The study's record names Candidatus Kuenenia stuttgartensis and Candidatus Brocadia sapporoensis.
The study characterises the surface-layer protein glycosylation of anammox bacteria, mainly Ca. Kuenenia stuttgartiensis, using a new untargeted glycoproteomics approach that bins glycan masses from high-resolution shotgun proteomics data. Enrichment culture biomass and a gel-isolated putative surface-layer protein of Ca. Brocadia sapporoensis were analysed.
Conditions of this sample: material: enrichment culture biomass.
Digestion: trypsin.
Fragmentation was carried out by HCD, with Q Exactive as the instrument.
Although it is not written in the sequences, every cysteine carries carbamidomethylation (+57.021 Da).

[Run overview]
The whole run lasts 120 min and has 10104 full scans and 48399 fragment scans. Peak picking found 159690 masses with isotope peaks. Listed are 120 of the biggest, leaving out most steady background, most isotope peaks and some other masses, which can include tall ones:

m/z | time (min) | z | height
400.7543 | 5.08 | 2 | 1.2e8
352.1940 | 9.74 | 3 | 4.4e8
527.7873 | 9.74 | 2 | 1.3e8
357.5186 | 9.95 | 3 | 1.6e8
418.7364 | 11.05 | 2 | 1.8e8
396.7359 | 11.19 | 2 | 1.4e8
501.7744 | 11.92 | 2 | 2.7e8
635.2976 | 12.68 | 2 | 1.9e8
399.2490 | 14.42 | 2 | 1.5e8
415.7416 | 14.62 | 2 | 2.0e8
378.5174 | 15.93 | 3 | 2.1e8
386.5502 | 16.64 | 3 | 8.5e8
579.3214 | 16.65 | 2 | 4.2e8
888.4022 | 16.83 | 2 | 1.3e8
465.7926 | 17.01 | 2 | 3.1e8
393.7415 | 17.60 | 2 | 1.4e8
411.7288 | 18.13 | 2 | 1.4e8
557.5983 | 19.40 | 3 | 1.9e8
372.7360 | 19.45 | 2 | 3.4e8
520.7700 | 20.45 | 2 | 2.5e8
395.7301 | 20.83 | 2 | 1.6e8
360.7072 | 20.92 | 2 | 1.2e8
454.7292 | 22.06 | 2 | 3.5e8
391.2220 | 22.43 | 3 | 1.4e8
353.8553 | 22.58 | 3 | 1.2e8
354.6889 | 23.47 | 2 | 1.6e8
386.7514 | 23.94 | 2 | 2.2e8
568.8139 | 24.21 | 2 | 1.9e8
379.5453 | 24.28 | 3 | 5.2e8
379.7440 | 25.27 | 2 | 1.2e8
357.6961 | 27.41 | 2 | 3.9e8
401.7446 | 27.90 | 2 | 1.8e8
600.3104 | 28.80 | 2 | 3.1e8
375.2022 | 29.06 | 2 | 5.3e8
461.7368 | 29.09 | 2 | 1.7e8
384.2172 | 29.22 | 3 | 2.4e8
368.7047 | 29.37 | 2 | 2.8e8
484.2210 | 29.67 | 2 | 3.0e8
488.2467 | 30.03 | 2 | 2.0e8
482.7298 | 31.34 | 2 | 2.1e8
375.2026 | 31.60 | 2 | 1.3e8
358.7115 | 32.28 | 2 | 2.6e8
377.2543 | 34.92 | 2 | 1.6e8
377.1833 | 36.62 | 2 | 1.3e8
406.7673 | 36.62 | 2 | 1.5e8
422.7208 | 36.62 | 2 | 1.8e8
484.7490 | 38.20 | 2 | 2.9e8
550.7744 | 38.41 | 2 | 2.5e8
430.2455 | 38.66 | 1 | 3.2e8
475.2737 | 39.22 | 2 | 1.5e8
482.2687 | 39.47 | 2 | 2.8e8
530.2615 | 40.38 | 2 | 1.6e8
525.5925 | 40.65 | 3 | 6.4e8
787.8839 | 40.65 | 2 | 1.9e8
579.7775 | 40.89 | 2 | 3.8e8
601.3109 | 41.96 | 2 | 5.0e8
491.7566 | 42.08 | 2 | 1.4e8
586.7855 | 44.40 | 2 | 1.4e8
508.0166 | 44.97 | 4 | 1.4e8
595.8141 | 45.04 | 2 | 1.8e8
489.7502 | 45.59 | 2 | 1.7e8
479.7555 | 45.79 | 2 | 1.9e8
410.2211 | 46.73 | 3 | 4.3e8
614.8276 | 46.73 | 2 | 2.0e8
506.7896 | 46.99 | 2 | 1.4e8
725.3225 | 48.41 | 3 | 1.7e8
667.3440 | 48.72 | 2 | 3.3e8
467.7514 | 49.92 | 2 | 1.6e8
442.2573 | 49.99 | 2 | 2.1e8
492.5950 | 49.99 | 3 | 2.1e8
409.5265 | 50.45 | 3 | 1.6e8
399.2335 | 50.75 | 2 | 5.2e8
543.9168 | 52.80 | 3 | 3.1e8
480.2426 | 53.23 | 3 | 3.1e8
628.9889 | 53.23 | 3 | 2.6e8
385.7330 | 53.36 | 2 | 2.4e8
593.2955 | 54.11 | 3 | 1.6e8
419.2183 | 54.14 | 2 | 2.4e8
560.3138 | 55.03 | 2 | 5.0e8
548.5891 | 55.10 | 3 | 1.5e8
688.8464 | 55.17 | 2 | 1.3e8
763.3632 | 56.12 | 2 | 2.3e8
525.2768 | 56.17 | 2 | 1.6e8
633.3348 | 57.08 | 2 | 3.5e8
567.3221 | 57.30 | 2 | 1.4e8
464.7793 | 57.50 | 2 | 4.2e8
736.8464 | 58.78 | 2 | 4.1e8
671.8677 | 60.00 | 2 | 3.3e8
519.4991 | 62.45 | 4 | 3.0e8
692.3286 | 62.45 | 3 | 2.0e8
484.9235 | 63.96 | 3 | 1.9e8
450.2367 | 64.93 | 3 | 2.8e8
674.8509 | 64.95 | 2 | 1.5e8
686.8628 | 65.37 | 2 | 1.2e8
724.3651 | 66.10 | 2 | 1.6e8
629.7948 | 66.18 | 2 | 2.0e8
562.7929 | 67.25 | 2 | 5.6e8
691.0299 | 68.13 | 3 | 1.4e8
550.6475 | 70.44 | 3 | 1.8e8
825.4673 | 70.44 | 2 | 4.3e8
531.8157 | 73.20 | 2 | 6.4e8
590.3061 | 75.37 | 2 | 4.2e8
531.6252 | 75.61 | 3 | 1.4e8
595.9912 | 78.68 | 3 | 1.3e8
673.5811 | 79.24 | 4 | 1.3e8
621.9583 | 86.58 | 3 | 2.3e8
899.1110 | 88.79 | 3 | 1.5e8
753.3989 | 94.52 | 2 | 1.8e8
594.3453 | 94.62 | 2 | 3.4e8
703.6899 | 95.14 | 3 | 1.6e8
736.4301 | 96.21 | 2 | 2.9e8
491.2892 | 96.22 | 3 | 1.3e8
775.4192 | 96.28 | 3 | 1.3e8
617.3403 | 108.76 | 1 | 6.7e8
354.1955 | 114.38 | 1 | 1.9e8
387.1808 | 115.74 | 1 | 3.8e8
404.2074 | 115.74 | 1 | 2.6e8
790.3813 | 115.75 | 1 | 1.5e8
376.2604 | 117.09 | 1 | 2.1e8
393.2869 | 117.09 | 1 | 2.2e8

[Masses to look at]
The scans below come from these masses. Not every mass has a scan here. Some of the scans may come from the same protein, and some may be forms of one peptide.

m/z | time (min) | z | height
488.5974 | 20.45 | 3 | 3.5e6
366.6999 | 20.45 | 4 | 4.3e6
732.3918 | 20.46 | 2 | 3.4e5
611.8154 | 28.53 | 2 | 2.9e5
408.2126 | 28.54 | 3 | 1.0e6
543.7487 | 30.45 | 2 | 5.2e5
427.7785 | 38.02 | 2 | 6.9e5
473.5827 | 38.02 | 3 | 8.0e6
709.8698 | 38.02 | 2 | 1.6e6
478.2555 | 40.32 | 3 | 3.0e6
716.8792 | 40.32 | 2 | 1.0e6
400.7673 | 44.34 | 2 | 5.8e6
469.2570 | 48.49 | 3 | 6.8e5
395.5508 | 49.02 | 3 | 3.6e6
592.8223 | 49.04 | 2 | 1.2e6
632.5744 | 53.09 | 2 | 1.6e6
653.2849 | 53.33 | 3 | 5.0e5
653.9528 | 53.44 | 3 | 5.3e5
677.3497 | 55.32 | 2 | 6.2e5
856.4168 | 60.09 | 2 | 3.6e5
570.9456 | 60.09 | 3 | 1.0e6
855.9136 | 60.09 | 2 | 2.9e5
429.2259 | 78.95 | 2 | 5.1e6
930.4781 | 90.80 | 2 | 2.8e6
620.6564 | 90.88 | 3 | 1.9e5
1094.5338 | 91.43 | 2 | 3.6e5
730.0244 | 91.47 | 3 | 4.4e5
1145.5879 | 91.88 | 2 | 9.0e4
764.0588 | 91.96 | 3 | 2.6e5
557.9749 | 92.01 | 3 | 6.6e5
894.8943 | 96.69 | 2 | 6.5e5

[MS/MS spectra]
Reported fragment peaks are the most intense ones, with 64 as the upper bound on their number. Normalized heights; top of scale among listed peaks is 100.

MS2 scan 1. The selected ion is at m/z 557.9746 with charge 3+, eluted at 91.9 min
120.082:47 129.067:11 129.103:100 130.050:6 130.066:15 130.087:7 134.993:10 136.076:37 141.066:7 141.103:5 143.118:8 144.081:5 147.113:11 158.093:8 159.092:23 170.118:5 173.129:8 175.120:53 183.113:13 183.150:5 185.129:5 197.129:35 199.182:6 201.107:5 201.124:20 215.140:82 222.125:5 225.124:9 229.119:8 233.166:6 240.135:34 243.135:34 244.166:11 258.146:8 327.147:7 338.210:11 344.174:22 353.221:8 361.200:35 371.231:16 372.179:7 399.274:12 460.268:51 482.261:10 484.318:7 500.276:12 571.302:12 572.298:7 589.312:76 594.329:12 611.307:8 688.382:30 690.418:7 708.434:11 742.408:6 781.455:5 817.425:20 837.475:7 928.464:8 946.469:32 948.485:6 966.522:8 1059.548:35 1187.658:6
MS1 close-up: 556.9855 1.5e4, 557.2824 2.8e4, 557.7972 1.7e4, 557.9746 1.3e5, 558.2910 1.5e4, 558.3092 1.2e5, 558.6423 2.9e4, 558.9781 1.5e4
Match: ELLEKLEEVEVWR
Posterior probability: 99%
Close rivals: n/a
Protein: histidine kinase (KsCSTR_14580, Q1Q1C9, Kuenenia stuttgartiensis)
Peak assignments:
- y1-NH3, 158.093
- W immonium, 159.092
- y1, 175.120
- internal-EV-CO, 201.124
- a2, 215.140
- y3-NH3²⁺, 222.125
- b2-H2O, 225.124
- internal-EV, 229.119
- internal-EK-H2O, 240.135
- b2, 243.135
- internal-EK, 258.146
- b3-H2O, 338.210
- y2-NH3, 344.174
- internal-LEK-H2O, 353.221
- y2, 361.200
- internal-LEK, 371.231
- internal-LEE, 372.179
- y3, 460.268
- internal-LLEK, 484.318
- internal-EKLE, 500.276
- y4-H2O, 571.302
- y4, 589.312
- y9²⁺, 594.329
- y5, 688.382
- b6-H2O, 708.434
- y6, 817.425
- b7-H2O, 837.475
- y7-H2O, 928.464
- y7, 946.469
- b8-H2O, 966.522
- y8, 1059.548
- y9, 1187.658

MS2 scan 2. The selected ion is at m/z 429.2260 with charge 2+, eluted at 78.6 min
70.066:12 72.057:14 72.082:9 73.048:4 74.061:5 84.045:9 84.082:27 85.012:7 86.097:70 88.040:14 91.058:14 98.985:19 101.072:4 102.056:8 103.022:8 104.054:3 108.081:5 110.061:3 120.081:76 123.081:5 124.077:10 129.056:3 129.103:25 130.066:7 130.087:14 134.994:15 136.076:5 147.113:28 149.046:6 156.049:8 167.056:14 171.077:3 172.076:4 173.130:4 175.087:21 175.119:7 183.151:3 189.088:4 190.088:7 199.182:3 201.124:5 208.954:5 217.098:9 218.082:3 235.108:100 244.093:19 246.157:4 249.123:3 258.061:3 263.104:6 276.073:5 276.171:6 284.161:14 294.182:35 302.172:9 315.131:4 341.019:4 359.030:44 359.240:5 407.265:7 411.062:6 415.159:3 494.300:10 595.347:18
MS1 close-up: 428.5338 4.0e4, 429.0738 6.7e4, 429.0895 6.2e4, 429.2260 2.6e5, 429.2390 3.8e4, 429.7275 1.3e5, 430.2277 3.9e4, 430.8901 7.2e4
Match: DFTSLFK
Posterior probability: 95%
Close rivals: n/a
Protein: histidine kinase (KsCSTR_14580, Q1Q1C9, Kuenenia stuttgartiensis)
Peak assignments:
- T immonium, 74.061
- K-NH3 immonium, 84.082
- L/I immonium, 86.097
- a1, 88.040
- F immonium, 120.081
- y1-H2O, 129.103
- y1-NH3, 130.087
- y1, 147.113
- internal-TS-H2O, 171.077
- internal-SL-CO, 173.130
- internal-TS, 189.088
- internal-SL, 201.124
- a2, 235.108
- internal-FT, 249.123
- b2, 263.104
- y2-H2O, 276.171
- internal-TSL-H2O, 284.161
- y2, 294.182
- internal-TSL, 302.172
- y3, 407.265
- y4, 494.300
- y5, 595.347

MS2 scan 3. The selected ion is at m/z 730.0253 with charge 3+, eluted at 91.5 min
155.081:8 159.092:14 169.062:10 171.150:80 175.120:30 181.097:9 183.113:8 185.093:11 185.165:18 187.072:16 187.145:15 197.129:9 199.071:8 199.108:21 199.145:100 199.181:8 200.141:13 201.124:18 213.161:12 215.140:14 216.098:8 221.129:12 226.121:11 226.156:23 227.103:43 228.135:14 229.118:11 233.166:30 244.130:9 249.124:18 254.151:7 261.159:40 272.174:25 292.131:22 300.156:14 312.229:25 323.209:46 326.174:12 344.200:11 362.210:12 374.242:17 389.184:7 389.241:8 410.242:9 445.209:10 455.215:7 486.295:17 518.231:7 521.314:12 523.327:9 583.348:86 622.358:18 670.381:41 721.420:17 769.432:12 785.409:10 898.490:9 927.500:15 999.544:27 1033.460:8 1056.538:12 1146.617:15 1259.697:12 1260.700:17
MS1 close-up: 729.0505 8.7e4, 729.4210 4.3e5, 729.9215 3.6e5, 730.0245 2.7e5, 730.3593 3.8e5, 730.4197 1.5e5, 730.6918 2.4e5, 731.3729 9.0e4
Match: EGIYQSEPEVEGTFTFINK
Posterior probability: 99%
Close rivals: n/a
Protein: histidine kinase (KsCSTR_14580, Q1Q1C9, Kuenenia stuttgartiensis)
Peak assignments:
- b2-H2O, 169.062
- b2, 187.072
- y2-NH3, 244.130
- y2, 261.159
- b3, 300.156
- y3, 374.242
- b4-H2O, 445.209
- y4, 521.314
- y5, 622.358
- y6, 769.432
- y8, 927.500
- b9, 1033.460
- y9, 1056.538
Apparently also in the isolation window: VVLFTLDSPPKLE/2 at m/z 729.42, with b2 199.145, b3 312.229, y3 389.241, y4 486.295, y5 583.348, y6 670.381, y7 785.409, y8 898.490, y9 999.544, y10 1146.617, y11 1259.697

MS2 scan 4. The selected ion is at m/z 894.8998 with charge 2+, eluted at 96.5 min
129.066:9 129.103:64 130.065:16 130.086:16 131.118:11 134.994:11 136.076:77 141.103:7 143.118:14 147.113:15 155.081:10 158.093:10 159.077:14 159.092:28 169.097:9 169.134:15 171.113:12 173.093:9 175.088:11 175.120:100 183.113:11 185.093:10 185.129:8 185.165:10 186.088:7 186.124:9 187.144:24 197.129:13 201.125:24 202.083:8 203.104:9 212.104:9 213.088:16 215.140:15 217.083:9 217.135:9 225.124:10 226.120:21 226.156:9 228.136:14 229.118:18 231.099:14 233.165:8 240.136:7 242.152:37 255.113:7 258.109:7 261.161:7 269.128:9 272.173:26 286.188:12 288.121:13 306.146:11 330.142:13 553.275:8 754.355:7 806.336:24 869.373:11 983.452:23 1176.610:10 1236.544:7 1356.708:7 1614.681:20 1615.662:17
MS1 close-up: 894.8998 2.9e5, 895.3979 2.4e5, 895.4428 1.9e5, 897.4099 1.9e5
Match: no confident match

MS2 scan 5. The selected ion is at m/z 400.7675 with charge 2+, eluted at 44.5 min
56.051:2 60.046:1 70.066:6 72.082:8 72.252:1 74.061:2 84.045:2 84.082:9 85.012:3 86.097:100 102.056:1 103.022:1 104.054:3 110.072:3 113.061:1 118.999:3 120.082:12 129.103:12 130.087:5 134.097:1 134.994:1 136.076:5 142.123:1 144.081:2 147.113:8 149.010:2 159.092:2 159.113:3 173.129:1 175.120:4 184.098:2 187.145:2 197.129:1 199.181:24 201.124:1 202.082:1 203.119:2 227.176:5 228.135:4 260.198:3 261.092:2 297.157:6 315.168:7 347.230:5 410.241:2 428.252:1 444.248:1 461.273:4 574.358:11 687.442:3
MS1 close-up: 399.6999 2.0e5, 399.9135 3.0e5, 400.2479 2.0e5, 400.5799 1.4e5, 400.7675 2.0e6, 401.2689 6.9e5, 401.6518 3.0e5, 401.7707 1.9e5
Match: LLLNSLK
Posterior probability: 95%
Close rivals: n/a
Protein: histidine kinase (KsCSTR_14580, Q1Q1C9, Kuenenia stuttgartiensis)
Peak assignments:
- S immonium, 60.046
- K-NH3 immonium, 84.082
- L/I immonium, 86.097
- y1-H2O, 129.103
- y1-NH3, 130.087
- y1, 147.113
- internal-SL-CO, 173.129
- a2, 199.181
- internal-SL, 201.124
- internal-NS, 202.082
- b2, 227.176
- internal-LN, 228.135
- y2, 260.198
- internal-LNS-H2O, 297.157
- internal-LNS, 315.168
- y3, 347.230
- internal-LLNS, 428.252
- y4-NH3, 444.248
- y4, 461.273
- y5, 574.358
- y6, 687.442

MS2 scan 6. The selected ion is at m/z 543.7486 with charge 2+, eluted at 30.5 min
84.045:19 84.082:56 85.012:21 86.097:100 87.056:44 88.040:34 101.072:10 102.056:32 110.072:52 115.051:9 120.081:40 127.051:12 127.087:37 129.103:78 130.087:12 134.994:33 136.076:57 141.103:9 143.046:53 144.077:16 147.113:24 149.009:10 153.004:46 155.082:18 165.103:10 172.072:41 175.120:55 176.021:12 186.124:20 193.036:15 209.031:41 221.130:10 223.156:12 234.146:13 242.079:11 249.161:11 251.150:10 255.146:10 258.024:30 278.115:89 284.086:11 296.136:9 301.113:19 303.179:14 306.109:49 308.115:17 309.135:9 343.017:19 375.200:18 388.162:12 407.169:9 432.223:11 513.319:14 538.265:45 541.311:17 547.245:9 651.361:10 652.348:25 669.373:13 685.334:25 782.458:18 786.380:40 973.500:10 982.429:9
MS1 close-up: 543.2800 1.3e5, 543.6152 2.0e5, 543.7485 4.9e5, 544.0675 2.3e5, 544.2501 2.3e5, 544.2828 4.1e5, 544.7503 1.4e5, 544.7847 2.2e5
Match: NGETFYAER
Posterior probability: 99%
Close rivals: n/a
Protein: histidine kinase (KsCSTR_14580, Q1Q1C9, Kuenenia stuttgartiensis)
Peak assignments:
- E-H2O immonium, 84.045
- a1, 87.056
- E immonium, 102.056
- F immonium, 120.081
- Y immonium, 136.076
- a2, 144.077
- b2, 172.072
- y1, 175.120
- b3-NH3, 284.086
- b3, 301.113
- y3, 375.200
- y4, 538.265
- y5, 685.334
- y6, 786.380

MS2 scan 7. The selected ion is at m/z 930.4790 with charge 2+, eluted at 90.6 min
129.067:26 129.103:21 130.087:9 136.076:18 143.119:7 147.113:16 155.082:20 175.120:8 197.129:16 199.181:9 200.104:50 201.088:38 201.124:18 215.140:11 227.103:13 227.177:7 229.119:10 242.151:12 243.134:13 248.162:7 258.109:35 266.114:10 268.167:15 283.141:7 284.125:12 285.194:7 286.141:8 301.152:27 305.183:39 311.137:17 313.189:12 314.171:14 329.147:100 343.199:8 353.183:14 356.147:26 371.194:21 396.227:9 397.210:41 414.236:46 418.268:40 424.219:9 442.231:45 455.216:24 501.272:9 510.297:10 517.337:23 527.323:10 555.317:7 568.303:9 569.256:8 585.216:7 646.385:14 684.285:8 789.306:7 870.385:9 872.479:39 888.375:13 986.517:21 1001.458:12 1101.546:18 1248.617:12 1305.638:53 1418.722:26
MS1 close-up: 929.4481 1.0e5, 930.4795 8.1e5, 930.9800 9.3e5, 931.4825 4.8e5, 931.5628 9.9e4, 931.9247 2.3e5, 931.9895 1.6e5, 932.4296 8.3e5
Match: AGAEILGFDNPEEVIGTK
Posterior probability: 99%
Close rivals: n/a
Protein: histidine kinase (KsCSTR_14580, Q1Q1C9, Kuenenia stuttgartiensis)
Peak assignments:
- b2, 129.067
- y1-H2O, 129.103
- y1-NH3, 130.087
- y1, 147.113
- internal-IL-CO, 199.181
- b3, 200.104
- internal-AE, 201.088
- internal-EV-CO, 201.124
- internal-EI-CO, 215.140
- internal-PE, 227.103
- internal-IL, 227.177
- internal-EV, 229.119
- internal-EI, 243.134
- y2, 248.162
- internal-GAE, 258.109
- a4, 301.152
- y3, 305.183
- b4-H2O, 311.137
- internal-AEI, 314.171
- b4, 329.147
- internal-PEE, 356.147
- internal-GAEI, 371.194
- a5, 414.236
- y4, 418.268
- b5-H2O, 424.219
- b5, 442.231
- internal-PEEV, 455.216
- y5, 517.337
- a6, 527.323
- b6, 555.317
- internal-PEEVI, 568.303
- y6, 646.385
- y8, 872.479
- y9, 986.517
- y10, 1101.546
- y11, 1248.617
- y12, 1305.638
- y13, 1418.722

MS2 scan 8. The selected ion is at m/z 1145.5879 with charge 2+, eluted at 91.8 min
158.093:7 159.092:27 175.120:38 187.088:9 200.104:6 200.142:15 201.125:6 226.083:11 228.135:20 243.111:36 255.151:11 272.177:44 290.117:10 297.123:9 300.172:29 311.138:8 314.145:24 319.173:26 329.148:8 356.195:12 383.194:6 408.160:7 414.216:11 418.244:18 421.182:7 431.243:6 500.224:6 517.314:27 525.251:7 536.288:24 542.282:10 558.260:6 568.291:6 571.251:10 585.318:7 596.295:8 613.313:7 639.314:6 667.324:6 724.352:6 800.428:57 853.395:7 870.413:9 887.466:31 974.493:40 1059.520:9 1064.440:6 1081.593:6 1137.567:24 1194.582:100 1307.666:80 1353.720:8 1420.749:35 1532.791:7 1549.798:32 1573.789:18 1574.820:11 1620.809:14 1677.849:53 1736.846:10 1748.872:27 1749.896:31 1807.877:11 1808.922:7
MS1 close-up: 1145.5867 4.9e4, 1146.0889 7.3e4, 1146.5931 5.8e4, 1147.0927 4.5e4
Match: WINQAGAEILGYSSPGEVVGSR
Posterior probability: 99%
Close rivals: n/a
Protein: histidine kinase (KsCSTR_14580, Q1Q1C9, Kuenenia stuttgartiensis)
Peak assignments:
- y1-NH3, 158.093
- W immonium, 159.092
- y1, 175.120
- internal-QA, 200.104
- internal-IN-CO, 200.142
- internal-IN, 228.135
- internal-NQ, 243.111
- a2, 272.177
- b2, 300.172
- internal-NQA, 314.145
- y3, 319.173
- internal-AGAE, 329.148
- internal-INQ, 356.195
- internal-PGEV, 383.194
- b3, 414.216
- y4, 418.244
- y5, 517.314
- b4-NH3, 525.251
- b4, 542.282
- a5, 585.318
- b5, 613.313
- b7-NH3, 724.352
- y8, 800.428
- b8-NH3, 853.395
- b8, 870.413
- y9, 887.466
- y10, 974.493
- y11, 1137.567
- y12, 1194.582
- y13, 1307.666
- y14, 1420.749
- y15, 1549.798
- y17, 1677.849
- y18, 1748.872

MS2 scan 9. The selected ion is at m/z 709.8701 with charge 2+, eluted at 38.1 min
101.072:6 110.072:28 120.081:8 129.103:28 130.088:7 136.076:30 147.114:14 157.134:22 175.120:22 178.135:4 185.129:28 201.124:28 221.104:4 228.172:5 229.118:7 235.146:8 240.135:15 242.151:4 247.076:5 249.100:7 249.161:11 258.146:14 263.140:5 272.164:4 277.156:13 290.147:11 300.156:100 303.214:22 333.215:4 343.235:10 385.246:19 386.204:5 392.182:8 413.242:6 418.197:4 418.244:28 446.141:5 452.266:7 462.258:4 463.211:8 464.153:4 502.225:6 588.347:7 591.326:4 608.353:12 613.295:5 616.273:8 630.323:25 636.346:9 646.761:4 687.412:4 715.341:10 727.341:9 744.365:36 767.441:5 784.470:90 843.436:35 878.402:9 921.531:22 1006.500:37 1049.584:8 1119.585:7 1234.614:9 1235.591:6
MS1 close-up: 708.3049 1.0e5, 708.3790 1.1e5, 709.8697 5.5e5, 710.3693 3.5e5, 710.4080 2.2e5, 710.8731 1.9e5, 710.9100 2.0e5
Match: LADIYVNPDDRK
Posterior probability: 99%
Close rivals: n/a
Protein: histidine kinase (KsCSTR_14580, Q1Q1C9, Kuenenia stuttgartiensis)
Peak assignments:
- y1-H2O, 129.103
- y1-NH3, 130.088
- Y immonium, 136.076
- y1, 147.114
- a2, 157.134
- b2, 185.129
- internal-DI-CO, 201.124
- internal-DI, 229.118
- internal-YV-CO, 235.146
- internal-IY-CO, 249.161
- internal-YV, 263.140
- a3, 272.164
- internal-IY, 277.156
- b3, 300.156
- y2, 303.214
- a4, 385.246
- internal-DIY, 392.182
- b4, 413.242
- y3, 418.244
- y5-NH3, 613.295
- y5, 630.323
- y6-NH3, 727.341
- y6, 744.365
- y7, 843.436
- y8, 1006.500
- y9, 1119.585
- y10, 1234.614

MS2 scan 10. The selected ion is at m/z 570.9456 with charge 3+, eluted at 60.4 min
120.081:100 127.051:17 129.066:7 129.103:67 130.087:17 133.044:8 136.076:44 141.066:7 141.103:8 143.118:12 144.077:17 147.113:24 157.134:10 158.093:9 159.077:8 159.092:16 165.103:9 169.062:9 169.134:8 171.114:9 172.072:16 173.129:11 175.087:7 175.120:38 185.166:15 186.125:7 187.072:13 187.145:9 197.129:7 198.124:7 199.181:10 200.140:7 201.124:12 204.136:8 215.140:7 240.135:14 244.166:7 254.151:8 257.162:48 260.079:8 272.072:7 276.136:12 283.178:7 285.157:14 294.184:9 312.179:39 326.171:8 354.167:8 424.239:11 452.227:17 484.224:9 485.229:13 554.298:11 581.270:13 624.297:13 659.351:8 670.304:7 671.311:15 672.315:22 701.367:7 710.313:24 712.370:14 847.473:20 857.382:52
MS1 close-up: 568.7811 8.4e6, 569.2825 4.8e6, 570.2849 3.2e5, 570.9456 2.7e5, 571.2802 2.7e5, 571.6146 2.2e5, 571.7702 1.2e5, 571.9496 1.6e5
Match: EGIFQCEPGKDGVFK
Posterior probability: 90%
Close rivals: n/a
Protein: histidine kinase (KsCSTR_14580, Q1Q1C9, Kuenenia stuttgartiensis)
Peak assignments:
- F immonium, 120.081
- y1-H2O, 129.103
- y1-NH3, 130.087
- C(cam) immonium, 133.044
- y1, 147.113
- a2, 159.077
- b2-H2O, 169.062
- b2, 187.072
- y3²⁺, 197.129
- internal-PGK, 283.178
- y2, 294.184
- y8²⁺, 424.239
- internal-PGKDGV, 554.298
- y11-NH3²⁺, 624.297
- y8, 847.473

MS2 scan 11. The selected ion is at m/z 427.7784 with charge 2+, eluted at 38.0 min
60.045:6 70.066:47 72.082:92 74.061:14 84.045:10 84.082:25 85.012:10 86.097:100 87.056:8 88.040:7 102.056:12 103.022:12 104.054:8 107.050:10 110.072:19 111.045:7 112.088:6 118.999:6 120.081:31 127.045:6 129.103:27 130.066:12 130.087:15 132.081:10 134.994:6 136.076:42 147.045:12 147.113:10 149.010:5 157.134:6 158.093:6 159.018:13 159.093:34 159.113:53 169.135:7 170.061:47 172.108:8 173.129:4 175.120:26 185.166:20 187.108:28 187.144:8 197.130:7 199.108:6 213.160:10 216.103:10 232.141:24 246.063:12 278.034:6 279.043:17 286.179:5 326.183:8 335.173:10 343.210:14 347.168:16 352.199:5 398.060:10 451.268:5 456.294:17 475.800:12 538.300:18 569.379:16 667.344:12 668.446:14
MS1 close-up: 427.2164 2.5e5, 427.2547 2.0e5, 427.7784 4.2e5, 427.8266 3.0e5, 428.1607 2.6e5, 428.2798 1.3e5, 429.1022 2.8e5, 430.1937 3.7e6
Match: SVVIIPAR
Posterior probability: 99%
Close rivals: n/a
Protein: 3-deoxy-manno-octulosonate cytidylyltransferase (kdsB, Q1PZX7, Kuenenia stuttgartiensis)
Peak assignments:
- a1, 60.045
- P immonium, 70.066
- V immonium, 72.082
- L/I immonium, 86.097
- R-NH3 immonium, 112.088
- y1-NH3, 158.093
- a2, 159.113
- y1, 175.120
- b2, 187.108
- b3, 286.179
- y3-NH3, 326.183
- y3, 343.210
- y4, 456.294
- y5, 569.379
- y6, 668.446

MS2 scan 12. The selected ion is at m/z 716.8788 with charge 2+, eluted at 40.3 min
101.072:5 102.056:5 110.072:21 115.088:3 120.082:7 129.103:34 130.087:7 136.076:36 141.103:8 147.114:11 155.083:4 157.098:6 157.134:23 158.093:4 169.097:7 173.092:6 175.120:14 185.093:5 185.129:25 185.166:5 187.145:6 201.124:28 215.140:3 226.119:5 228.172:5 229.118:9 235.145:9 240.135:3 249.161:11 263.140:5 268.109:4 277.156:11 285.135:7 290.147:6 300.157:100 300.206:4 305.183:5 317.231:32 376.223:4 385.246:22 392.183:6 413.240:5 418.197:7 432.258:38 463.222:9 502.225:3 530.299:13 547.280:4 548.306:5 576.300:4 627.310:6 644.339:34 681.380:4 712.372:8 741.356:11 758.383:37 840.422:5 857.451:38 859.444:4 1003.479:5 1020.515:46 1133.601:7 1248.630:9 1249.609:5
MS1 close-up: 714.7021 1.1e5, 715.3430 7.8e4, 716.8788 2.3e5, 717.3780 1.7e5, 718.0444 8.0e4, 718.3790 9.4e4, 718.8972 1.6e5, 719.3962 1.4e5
Compared with scan 9, the neutral mass is about 14.02 Da heavier. Shared peaks include scan 9's b2, b3, b4 and y1. Moved by the same mass: scan 9's y2 to 317.231, y3 to 432.258, y5 to 644.339, y6 to 758.383, y7 to 857.451.
Match: LADIYVNPDDR[+14.0157]K
Posterior probability: 90%
Close rivals: n/a
Protein: histidine kinase (KsCSTR_14580, Q1Q1C9, Kuenenia stuttgartiensis)
Peak assignments:
- y1-H2O, 129.103
- y1-NH3, 130.087
- Y immonium, 136.076
- y1, 147.114
- a2, 157.134
- b2, 185.129
- internal-DI-CO, 201.124
- internal-DI, 229.118
- internal-YV-CO, 235.145
- internal-IY-CO, 249.161
- internal-YV, 263.140
- internal-IY, 277.156
- b3, 300.157
- y2-NH3, 300.206
- y2, 317.231
- internal-IYV, 376.223
- a4, 385.246
- internal-DIY, 392.183
- b4, 413.240
- y3, 432.258
- internal-ADIY, 463.222
- a5, 548.306
- b5, 576.300
- y5-NH3, 627.310
- y5, 644.339
- y6-NH3, 741.356
- y6, 758.383
- y7-NH3, 840.422
- y7, 857.451
- y8-NH3, 1003.479
- y8, 1020.515
- y9, 1133.601
- y10, 1248.630

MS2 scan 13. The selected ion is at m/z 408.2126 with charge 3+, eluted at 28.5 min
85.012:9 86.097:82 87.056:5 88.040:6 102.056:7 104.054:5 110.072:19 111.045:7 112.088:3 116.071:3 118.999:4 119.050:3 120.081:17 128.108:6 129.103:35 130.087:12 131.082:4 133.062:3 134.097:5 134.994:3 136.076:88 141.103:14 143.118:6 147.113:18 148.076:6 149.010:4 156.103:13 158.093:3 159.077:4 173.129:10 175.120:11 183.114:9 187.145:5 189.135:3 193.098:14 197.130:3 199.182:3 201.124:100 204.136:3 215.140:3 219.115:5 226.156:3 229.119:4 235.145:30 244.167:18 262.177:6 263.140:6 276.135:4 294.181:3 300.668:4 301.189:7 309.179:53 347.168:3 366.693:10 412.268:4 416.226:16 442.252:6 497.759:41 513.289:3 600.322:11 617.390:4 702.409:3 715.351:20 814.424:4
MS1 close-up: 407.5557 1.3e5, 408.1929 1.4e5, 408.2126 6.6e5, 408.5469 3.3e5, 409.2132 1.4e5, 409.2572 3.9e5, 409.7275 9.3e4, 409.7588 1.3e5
Match: DIYVDSANR[+14.0157]R
Posterior probability: 85%
Close rivals: n/a
Protein: histidine kinase (KsCSTR_14580, Q1Q1C9, Kuenenia stuttgartiensis)
Peak assignments:
- L/I immonium, 86.097
- N immonium, 87.056
- a1, 88.040
- R-NH3 immonium, 112.088
- internal-SA-CO, 131.082
- Y immonium, 136.076
- y1-NH3, 158.093
- internal-SA, 159.077
- y1, 175.120
- a2, 201.124
- b2, 229.119
- internal-YV-CO, 235.145
- internal-YV, 263.140
- y5-NH3²⁺, 300.668
- y5²⁺, 309.179
- y6²⁺, 366.693
- y7²⁺, 416.226
- y3-NH3, 442.252
- y8²⁺, 497.759
- y4-NH3, 513.289
- y5-NH3, 600.322
- y6-NH3, 715.351
- y7-NH3, 814.424

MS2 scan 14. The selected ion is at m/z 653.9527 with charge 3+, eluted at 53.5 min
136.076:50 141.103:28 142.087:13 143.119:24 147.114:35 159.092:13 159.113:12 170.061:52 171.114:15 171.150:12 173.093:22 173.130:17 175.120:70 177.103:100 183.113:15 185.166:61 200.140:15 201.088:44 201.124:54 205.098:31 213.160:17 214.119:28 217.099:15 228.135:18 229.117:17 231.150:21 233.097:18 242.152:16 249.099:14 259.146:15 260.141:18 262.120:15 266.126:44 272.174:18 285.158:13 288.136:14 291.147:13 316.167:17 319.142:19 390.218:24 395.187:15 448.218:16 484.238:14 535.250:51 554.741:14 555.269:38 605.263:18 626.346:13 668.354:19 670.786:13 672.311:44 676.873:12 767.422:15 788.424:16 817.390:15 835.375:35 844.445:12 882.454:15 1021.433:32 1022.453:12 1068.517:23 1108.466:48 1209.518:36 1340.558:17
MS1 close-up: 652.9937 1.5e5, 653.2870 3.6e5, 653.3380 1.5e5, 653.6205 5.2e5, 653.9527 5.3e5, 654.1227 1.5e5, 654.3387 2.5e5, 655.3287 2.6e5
Match: GFGGVAEMTSGEYHSGTDR as its M+2 isotope
Posterior probability: 99%
Close rivals: n/a
Protein: 3-deoxy-manno-octulosonate cytidylyltransferase (kdsB, Q1PZX7, Kuenenia stuttgartiensis)
Peak assignments:
- Y immonium, 136.076
- y1, 175.120
- a2, 177.103
- b2, 205.098
- internal-GGV, 214.119
- internal-GVA, 228.135
- b3, 262.120
- internal-GGVA, 285.158
- a4, 291.147
- b4, 319.142
- y4, 448.218
- y5, 535.250
- y10²⁺, 554.741
- y11²⁺, 605.263
- y12²⁺, 670.786
- y6, 672.311
- y7, 835.375
- y9, 1021.433
- y10, 1108.466
- y11, 1209.518
- y12, 1340.558

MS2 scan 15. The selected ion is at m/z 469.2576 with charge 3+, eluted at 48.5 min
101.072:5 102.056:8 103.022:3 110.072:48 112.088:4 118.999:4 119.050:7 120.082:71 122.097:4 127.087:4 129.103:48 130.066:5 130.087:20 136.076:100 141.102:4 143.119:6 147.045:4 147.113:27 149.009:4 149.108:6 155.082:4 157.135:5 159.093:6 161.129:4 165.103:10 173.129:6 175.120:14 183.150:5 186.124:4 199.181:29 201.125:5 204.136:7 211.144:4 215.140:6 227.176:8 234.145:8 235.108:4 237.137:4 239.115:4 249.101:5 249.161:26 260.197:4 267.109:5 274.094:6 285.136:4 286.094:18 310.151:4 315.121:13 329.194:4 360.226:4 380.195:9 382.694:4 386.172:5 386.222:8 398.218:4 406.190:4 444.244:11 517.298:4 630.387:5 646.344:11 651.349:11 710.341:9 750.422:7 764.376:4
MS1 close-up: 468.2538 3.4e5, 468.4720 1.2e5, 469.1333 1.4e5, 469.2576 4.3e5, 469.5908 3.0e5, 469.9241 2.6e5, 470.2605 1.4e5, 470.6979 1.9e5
Match: YIIEHVYQNVK
Posterior probability: 99%
Close rivals: n/a
Protein: 3-deoxy-manno-octulosonate cytidylyltransferase (kdsB, Q1PZX7, Kuenenia stuttgartiensis)
Peak assignments:
- Q immonium, 101.072
- E immonium, 102.056
- H immonium, 110.072
- y1-H2O, 129.103
- y1-NH3, 130.087
- Y immonium, 136.076
- y1, 147.113
- a2, 249.161
- y3, 360.226
- internal-IEH, 380.195
- y7²⁺, 444.244
- y5, 651.349
- y6, 750.422

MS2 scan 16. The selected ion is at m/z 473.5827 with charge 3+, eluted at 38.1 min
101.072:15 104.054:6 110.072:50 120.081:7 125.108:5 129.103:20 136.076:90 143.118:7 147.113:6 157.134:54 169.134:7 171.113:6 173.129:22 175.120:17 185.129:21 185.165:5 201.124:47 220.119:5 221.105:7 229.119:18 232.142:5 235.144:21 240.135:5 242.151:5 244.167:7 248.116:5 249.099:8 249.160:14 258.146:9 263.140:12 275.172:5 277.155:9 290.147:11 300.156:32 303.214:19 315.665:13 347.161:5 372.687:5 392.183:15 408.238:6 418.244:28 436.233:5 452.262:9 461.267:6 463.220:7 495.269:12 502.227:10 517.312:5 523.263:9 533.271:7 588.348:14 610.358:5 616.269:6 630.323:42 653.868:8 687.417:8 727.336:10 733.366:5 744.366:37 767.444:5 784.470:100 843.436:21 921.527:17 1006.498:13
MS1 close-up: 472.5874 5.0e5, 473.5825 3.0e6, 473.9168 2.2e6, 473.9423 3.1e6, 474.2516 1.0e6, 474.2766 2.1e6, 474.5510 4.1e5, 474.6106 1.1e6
Same neutral mass as scan 9, at another charge and at about the same time. Recurring here: that scan's b3, y1, y2, y3, y5, y6, y7 and y8.
Match: LADIYVNPDDRK
Posterior probability: 99%
Close rivals: n/a
Protein: histidine kinase (KsCSTR_14580, Q1Q1C9, Kuenenia stuttgartiensis)
Peak assignments:
- y1-H2O, 129.103
- Y immonium, 136.076
- y1, 147.113
- a2, 157.134
- b2, 185.129
- b3, 300.156
- y2, 303.214
- y5²⁺, 315.665
- y6²⁺, 372.687
- internal-DIY, 392.183
- y3, 418.244
- internal-ADIY, 463.220
- y4, 533.271
- y5, 630.323
- y6-NH3, 727.336
- y6, 744.366
- y7, 843.436
- y8, 1006.498

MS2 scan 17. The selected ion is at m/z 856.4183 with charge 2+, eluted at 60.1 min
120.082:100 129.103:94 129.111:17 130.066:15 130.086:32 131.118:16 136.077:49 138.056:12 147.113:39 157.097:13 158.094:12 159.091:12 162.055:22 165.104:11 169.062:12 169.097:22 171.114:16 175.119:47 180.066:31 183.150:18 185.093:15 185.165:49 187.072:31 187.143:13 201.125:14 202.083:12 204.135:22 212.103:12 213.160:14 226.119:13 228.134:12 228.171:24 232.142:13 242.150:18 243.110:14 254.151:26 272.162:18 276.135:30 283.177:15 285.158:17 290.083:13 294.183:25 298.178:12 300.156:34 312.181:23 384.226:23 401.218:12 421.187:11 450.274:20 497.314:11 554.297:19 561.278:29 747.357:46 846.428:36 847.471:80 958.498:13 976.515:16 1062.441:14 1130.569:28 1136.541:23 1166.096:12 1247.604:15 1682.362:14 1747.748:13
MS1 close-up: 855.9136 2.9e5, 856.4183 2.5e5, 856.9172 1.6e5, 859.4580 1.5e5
Match: EGIFQCEPGKDGVFK as its M+1 isotope
Posterior probability: 99%
Close rivals: n/a
Protein: histidine kinase (KsCSTR_14580, Q1Q1C9, Kuenenia stuttgartiensis)
Peak assignments:
- F immonium, 120.082
- y1-H2O, 129.103
- y1-NH3, 130.086
- y1, 147.113
- b2-H2O, 169.062
- b2, 187.072
- a3, 272.162
- internal-PGK, 283.177
- y2, 294.183
- b3, 300.156
- y4, 450.274
- internal-PGKDGV, 554.297
- y8, 847.471
- y9-H2O, 958.498
- y9, 976.515
- y10, 1136.541

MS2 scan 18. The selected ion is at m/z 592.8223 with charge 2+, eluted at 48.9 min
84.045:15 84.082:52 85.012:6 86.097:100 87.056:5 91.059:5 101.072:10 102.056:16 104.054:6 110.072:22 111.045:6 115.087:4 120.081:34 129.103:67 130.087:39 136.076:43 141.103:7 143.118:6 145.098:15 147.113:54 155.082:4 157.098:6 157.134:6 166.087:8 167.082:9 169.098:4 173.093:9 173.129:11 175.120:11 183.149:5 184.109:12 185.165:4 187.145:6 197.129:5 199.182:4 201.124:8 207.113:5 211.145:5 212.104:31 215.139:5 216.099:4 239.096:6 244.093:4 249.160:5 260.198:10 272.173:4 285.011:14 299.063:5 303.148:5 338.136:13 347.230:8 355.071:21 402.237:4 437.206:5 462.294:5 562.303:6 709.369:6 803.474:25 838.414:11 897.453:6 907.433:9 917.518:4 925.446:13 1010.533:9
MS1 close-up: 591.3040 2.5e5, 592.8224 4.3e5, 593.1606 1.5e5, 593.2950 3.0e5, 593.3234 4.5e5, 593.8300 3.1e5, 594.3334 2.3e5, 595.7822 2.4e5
Match: YRELFESLK
Posterior probability: 99%
Close rivals: n/a
Protein: histidine kinase (KsCSTR_14580, Q1Q1C9, Kuenenia stuttgartiensis)
Peak assignments:
- E-H2O immonium, 84.045
- K-NH3 immonium, 84.082
- L/I immonium, 86.097
- E immonium, 102.056
- F immonium, 120.081
- y1-H2O, 129.103
- y1-NH3, 130.087
- Y immonium, 136.076
- y1, 147.113
- y2, 260.198
- b2-NH3, 303.148
- y3, 347.230
- b4, 562.303
- b5, 709.369
- b6, 838.414
- a7, 897.453
- b7-H2O, 907.433
- b7, 925.446

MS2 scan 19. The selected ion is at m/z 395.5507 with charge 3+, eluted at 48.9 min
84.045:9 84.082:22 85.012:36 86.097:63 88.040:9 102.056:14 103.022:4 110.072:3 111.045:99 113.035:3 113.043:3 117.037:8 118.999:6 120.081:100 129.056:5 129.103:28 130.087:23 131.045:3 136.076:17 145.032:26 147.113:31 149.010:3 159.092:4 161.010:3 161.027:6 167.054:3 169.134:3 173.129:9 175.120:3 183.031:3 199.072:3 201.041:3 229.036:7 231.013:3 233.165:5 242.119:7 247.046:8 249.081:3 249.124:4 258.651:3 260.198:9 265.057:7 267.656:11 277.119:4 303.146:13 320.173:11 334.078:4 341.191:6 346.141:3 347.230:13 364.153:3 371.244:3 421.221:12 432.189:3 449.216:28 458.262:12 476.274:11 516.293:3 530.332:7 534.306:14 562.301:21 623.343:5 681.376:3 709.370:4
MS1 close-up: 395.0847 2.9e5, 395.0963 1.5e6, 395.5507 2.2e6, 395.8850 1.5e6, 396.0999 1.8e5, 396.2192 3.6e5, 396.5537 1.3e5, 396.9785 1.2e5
Same neutral mass as scan 18, at another charge and at about the same time. Recurring here: scan 18's b4, b5, y1, y2 and y3.
Match: YRELFESLK
Posterior probability: 99%
Close rivals: n/a
Protein: histidine kinase (KsCSTR_14580, Q1Q1C9, Kuenenia stuttgartiensis)
Peak assignments:
- E-H2O immonium, 84.045
- K-NH3 immonium, 84.082
- L/I immonium, 86.097
- E immonium, 102.056
- F immonium, 120.081
- y1-H2O, 129.103
- y1-NH3, 130.087
- Y immonium, 136.076
- y1, 147.113
- internal-FE-CO, 249.124
- y2, 260.198
- internal-FE, 277.119
- b2-NH3, 303.146
- b2, 320.173
- internal-FES-H2O, 346.141
- y3, 347.230
- internal-FES, 364.153
- a3, 421.221
- b3-NH3, 432.189
- b3, 449.216
- y4-H2O, 458.262
- y4, 476.274
- a4, 534.306
- b4, 562.301
- y5, 623.343
- a5, 681.376
- b5, 709.370

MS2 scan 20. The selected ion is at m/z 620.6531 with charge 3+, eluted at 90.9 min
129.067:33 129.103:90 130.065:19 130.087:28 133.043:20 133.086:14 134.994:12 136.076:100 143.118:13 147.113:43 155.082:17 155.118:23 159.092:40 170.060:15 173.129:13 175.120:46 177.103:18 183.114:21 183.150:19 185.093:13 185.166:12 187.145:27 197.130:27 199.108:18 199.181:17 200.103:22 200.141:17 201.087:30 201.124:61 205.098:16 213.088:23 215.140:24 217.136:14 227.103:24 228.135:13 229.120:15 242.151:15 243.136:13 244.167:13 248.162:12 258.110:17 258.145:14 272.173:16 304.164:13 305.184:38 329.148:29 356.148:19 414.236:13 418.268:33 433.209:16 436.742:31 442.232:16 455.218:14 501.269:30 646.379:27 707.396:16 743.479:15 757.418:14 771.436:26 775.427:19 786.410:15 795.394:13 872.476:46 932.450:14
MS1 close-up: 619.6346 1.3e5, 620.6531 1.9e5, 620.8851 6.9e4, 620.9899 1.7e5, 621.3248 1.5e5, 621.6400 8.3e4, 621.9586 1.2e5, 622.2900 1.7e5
Same neutral mass as scan 7, at another charge and at about the same time. Recurring here: that scan's b4, b5, y1, y2, y3, y4, y6 and y8.
Match: AGAEILGFDNPEEVIGTK
Posterior probability: 99%
Close rivals: n/a
Protein: histidine kinase (KsCSTR_14580, Q1Q1C9, Kuenenia stuttgartiensis)
Peak assignments:
- b2, 129.067
- y1-H2O, 129.103
- y1-NH3, 130.087
- y1, 147.113
- b3, 200.103
- y4-NH3²⁺, 201.124
- y2, 248.162
- internal-GAE, 258.110
- y3, 305.184
- b4, 329.148
- internal-PEE, 356.148
- a5, 414.236
- y4, 418.268
- internal-LGFD, 433.209
- y8²⁺, 436.742
- b5, 442.232
- internal-PEEV, 455.218
- y6, 646.379
- y7-H2O, 757.418
- y7, 775.427
- y8, 872.476

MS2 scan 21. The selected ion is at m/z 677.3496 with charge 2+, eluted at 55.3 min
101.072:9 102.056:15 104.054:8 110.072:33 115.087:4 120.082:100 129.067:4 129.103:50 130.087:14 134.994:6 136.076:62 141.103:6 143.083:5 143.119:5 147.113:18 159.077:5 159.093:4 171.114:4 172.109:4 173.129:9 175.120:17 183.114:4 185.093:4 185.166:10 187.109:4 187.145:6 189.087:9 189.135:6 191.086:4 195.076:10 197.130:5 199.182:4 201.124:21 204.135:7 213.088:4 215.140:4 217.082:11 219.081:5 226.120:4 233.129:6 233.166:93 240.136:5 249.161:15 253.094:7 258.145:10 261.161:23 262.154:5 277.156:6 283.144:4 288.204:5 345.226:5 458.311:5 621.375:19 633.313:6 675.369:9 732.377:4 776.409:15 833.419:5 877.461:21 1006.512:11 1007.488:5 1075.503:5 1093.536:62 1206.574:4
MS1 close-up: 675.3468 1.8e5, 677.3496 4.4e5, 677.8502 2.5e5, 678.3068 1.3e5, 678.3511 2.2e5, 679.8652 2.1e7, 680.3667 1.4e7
Match: FISETTCNLVR[+14.0157]
Posterior probability: 90%
Close rivals: n/a
Protein: histidine kinase (KsCSTR_14580, Q1Q1C9, Kuenenia stuttgartiensis)
Peak assignments:
- E immonium, 102.056
- F immonium, 120.082
- y1-NH3, 172.109
- internal-IS-CO, 173.129
- internal-IS-H2O, 183.114
- internal-SE-CO, 189.087
- y1, 189.135
- internal-IS, 201.124
- internal-SE, 217.082
- a2, 233.166
- b2, 261.161
- y2, 288.204
- y5, 675.369
- y6, 776.409
- y7, 877.461
- y8, 1006.512
- y9, 1093.536

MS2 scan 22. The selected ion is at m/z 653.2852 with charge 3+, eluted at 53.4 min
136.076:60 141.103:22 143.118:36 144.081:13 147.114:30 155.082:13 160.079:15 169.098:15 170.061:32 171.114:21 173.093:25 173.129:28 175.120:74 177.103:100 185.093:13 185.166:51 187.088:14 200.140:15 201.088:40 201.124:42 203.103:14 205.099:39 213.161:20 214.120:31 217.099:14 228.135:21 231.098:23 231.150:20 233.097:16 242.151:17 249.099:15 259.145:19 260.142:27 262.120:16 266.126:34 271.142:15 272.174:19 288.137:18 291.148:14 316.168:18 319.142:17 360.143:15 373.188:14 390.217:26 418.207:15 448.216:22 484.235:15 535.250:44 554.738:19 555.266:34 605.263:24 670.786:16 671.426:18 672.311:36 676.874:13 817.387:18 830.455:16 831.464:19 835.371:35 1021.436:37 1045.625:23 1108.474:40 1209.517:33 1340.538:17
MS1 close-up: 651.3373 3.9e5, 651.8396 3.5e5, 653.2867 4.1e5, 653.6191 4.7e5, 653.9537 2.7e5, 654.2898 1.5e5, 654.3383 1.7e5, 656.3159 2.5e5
Match: GFGGVAEMTSGEYHSGTDR
Posterior probability: 99%
Close rivals: n/a
Protein: 3-deoxy-manno-octulosonate cytidylyltransferase (kdsB, Q1PZX7, Kuenenia stuttgartiensis)
Peak assignments:
- Y immonium, 136.076
- internal-VA-CO, 143.118
- internal-VA, 171.114
- internal-AE-CO, 173.093
- y1, 175.120
- a2, 177.103
- b2-H2O, 187.088
- internal-AE, 201.088
- b2, 205.099
- internal-GGV, 214.120
- internal-GVA, 228.135
- internal-MT, 233.097
- b3, 262.120
- a4, 291.148
- b4, 319.142
- y3-H2O, 373.188
- a5, 390.217
- b5, 418.207
- y4, 448.216
- y5, 535.250
- y10²⁺, 554.738
- y11²⁺, 605.263
- y12²⁺, 670.786
- y6, 672.311
- y7, 835.371
- y9, 1021.436
- y10, 1108.474
- y11, 1209.517

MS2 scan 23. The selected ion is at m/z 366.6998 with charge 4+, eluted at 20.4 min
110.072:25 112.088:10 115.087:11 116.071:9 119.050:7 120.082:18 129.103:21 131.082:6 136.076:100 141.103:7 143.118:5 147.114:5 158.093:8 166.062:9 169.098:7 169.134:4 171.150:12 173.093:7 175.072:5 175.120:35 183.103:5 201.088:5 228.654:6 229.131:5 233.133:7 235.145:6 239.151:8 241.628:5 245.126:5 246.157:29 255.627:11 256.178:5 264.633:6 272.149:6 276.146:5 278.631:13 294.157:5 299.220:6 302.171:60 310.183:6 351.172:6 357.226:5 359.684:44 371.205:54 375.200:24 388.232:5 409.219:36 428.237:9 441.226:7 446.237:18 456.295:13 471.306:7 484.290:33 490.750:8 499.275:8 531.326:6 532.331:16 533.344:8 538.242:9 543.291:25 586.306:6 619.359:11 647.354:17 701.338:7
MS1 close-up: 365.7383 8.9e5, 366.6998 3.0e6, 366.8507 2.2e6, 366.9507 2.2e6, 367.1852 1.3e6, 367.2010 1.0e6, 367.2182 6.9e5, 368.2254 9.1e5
Match: VRDIYVDSANRR
Posterior probability: 99%
Close rivals: n/a
Protein: histidine kinase (KsCSTR_14580, Q1Q1C9, Kuenenia stuttgartiensis)
Peak assignments:
- R-NH3 immonium, 112.088
- Y immonium, 136.076
- y1-NH3, 158.093
- y1, 175.120
- b2-NH3, 239.151
- b2, 256.178
- y5²⁺, 302.171
- y6-NH3²⁺, 351.172
- y6²⁺, 359.684
- b3, 371.205
- y7²⁺, 409.219
- y3-NH3, 428.237
- a4, 456.295
- b4, 484.290
- y8²⁺, 490.750
- y4-NH3, 499.275
- y5-NH3, 586.306
- a5, 619.359
- b5, 647.354
- y6-NH3, 701.338

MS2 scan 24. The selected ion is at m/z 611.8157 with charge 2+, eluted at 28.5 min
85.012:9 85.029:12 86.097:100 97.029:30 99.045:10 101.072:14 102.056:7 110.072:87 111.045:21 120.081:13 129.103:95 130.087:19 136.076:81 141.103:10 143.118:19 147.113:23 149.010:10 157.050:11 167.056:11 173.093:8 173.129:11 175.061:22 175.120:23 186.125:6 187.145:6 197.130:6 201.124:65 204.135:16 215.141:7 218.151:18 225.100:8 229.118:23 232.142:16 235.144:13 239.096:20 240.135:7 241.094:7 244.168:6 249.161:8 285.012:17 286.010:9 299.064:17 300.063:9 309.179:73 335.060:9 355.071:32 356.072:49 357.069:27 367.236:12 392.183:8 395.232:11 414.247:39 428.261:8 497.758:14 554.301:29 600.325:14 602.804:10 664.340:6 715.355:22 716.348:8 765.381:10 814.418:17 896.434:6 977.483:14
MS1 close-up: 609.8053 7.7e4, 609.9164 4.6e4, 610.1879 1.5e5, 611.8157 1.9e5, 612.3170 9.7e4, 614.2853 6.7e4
Same neutral mass as scan 13, in a different charge state and at about the same time. The peaks in common include that scan's b2, y1, y5²⁺ and y8²⁺.
Match: DIYVDSANR[+14.0157]R
Posterior probability: 85%
Close rivals: n/a
Protein: histidine kinase (KsCSTR_14580, Q1Q1C9, Kuenenia stuttgartiensis)
Peak assignments:
- L/I immonium, 86.097
- Y immonium, 136.076
- y1, 175.120
- a2, 201.124
- b2, 229.118
- y5²⁺, 309.179
- b3, 392.183
- y8²⁺, 497.758
- y9²⁺, 554.301
- y5-NH3, 600.325
- p-H2O²⁺, 602.804
- y6-NH3, 715.355
- y7-NH3, 814.418
- y8-NH3, 977.483

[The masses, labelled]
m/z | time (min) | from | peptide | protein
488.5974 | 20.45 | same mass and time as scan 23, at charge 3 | VRDIYVDSANRR | histidine kinase (Q1Q1C9)
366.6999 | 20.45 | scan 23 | VRDIYVDSANRR | histidine kinase (Q1Q1C9)
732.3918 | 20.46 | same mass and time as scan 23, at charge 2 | VRDIYVDSANRR | histidine kinase (Q1Q1C9)
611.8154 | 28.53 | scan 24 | DIYVDSANR[+14.0157]R | histidine kinase (Q1Q1C9)
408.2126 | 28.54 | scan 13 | DIYVDSANR[+14.0157]R | histidine kinase (Q1Q1C9)
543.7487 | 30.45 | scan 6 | NGETFYAER | histidine kinase (Q1Q1C9)
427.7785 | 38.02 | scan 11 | SVVIIPAR | kdsB
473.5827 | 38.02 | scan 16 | LADIYVNPDDRK | histidine kinase (Q1Q1C9)
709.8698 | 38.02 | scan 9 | LADIYVNPDDRK | histidine kinase (Q1Q1C9)
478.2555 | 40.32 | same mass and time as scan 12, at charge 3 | LADIYVNPDDR[+14.0157]K | histidine kinase (Q1Q1C9)
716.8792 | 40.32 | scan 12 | LADIYVNPDDR[+14.0157]K | histidine kinase (Q1Q1C9)
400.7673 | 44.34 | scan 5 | LLLNSLK | histidine kinase (Q1Q1C9)
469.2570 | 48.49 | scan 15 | YIIEHVYQNVK | kdsB
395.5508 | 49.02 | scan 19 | YRELFESLK | histidine kinase (Q1Q1C9)
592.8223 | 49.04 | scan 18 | YRELFESLK | histidine kinase (Q1Q1C9)
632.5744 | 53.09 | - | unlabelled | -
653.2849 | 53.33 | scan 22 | GFGGVAEMTSGEYHSGTDR | kdsB
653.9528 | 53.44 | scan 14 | GFGGVAEMTSGEYHSGTDR as its M+2 isotope | kdsB
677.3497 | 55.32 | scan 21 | FISETTCNLVR[+14.0157] | histidine kinase (Q1Q1C9)
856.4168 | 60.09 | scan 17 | EGIFQCEPGKDGVFK as its M+1 isotope | histidine kinase (Q1Q1C9)
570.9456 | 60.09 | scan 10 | EGIFQCEPGKDGVFK | histidine kinase (Q1Q1C9)
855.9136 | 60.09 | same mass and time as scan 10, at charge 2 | EGIFQCEPGKDGVFK | histidine kinase (Q1Q1C9)
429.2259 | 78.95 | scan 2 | DFTSLFK | histidine kinase (Q1Q1C9)
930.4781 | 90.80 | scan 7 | AGAEILGFDNPEEVIGTK | histidine kinase (Q1Q1C9)
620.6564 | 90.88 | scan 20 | AGAEILGFDNPEEVIGTK | histidine kinase (Q1Q1C9)
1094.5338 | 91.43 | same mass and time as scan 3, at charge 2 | EGIYQSEPEVEGTFTFINK | histidine kinase (Q1Q1C9)
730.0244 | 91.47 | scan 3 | EGIYQSEPEVEGTFTFINK | histidine kinase (Q1Q1C9)
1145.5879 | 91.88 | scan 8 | WINQAGAEILGYSSPGEVVGSR | histidine kinase (Q1Q1C9)
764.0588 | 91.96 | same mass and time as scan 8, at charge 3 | WINQAGAEILGYSSPGEVVGSR | histidine kinase (Q1Q1C9)
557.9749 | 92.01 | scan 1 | ELLEKLEEVEVWR | histidine kinase (Q1Q1C9)
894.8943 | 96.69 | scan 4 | unlabelled | -

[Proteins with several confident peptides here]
- Scans 1, 2, 3, 5, 6, 7, 8, 9, 10, 12, 13, 16, 17, 18, 19, 20, 21, 23 and 24: 13 peptides of histidine kinase (KsCSTR_14580, Q1Q1C9, Kuenenia stuttgartiensis). These scans cover residues 8-65, 79-85, 88-96, 137-205 and 219-229 of its 248 residues.
- Scans 11, 14, 15 and 22: 3 peptides of 3-deoxy-manno-octulosonate cytidylyltransferase (kdsB, Q1PZX7, Kuenenia stuttgartiensis). These scans cover residues 6-13, 35-45 and 68-86 of its 252 residues.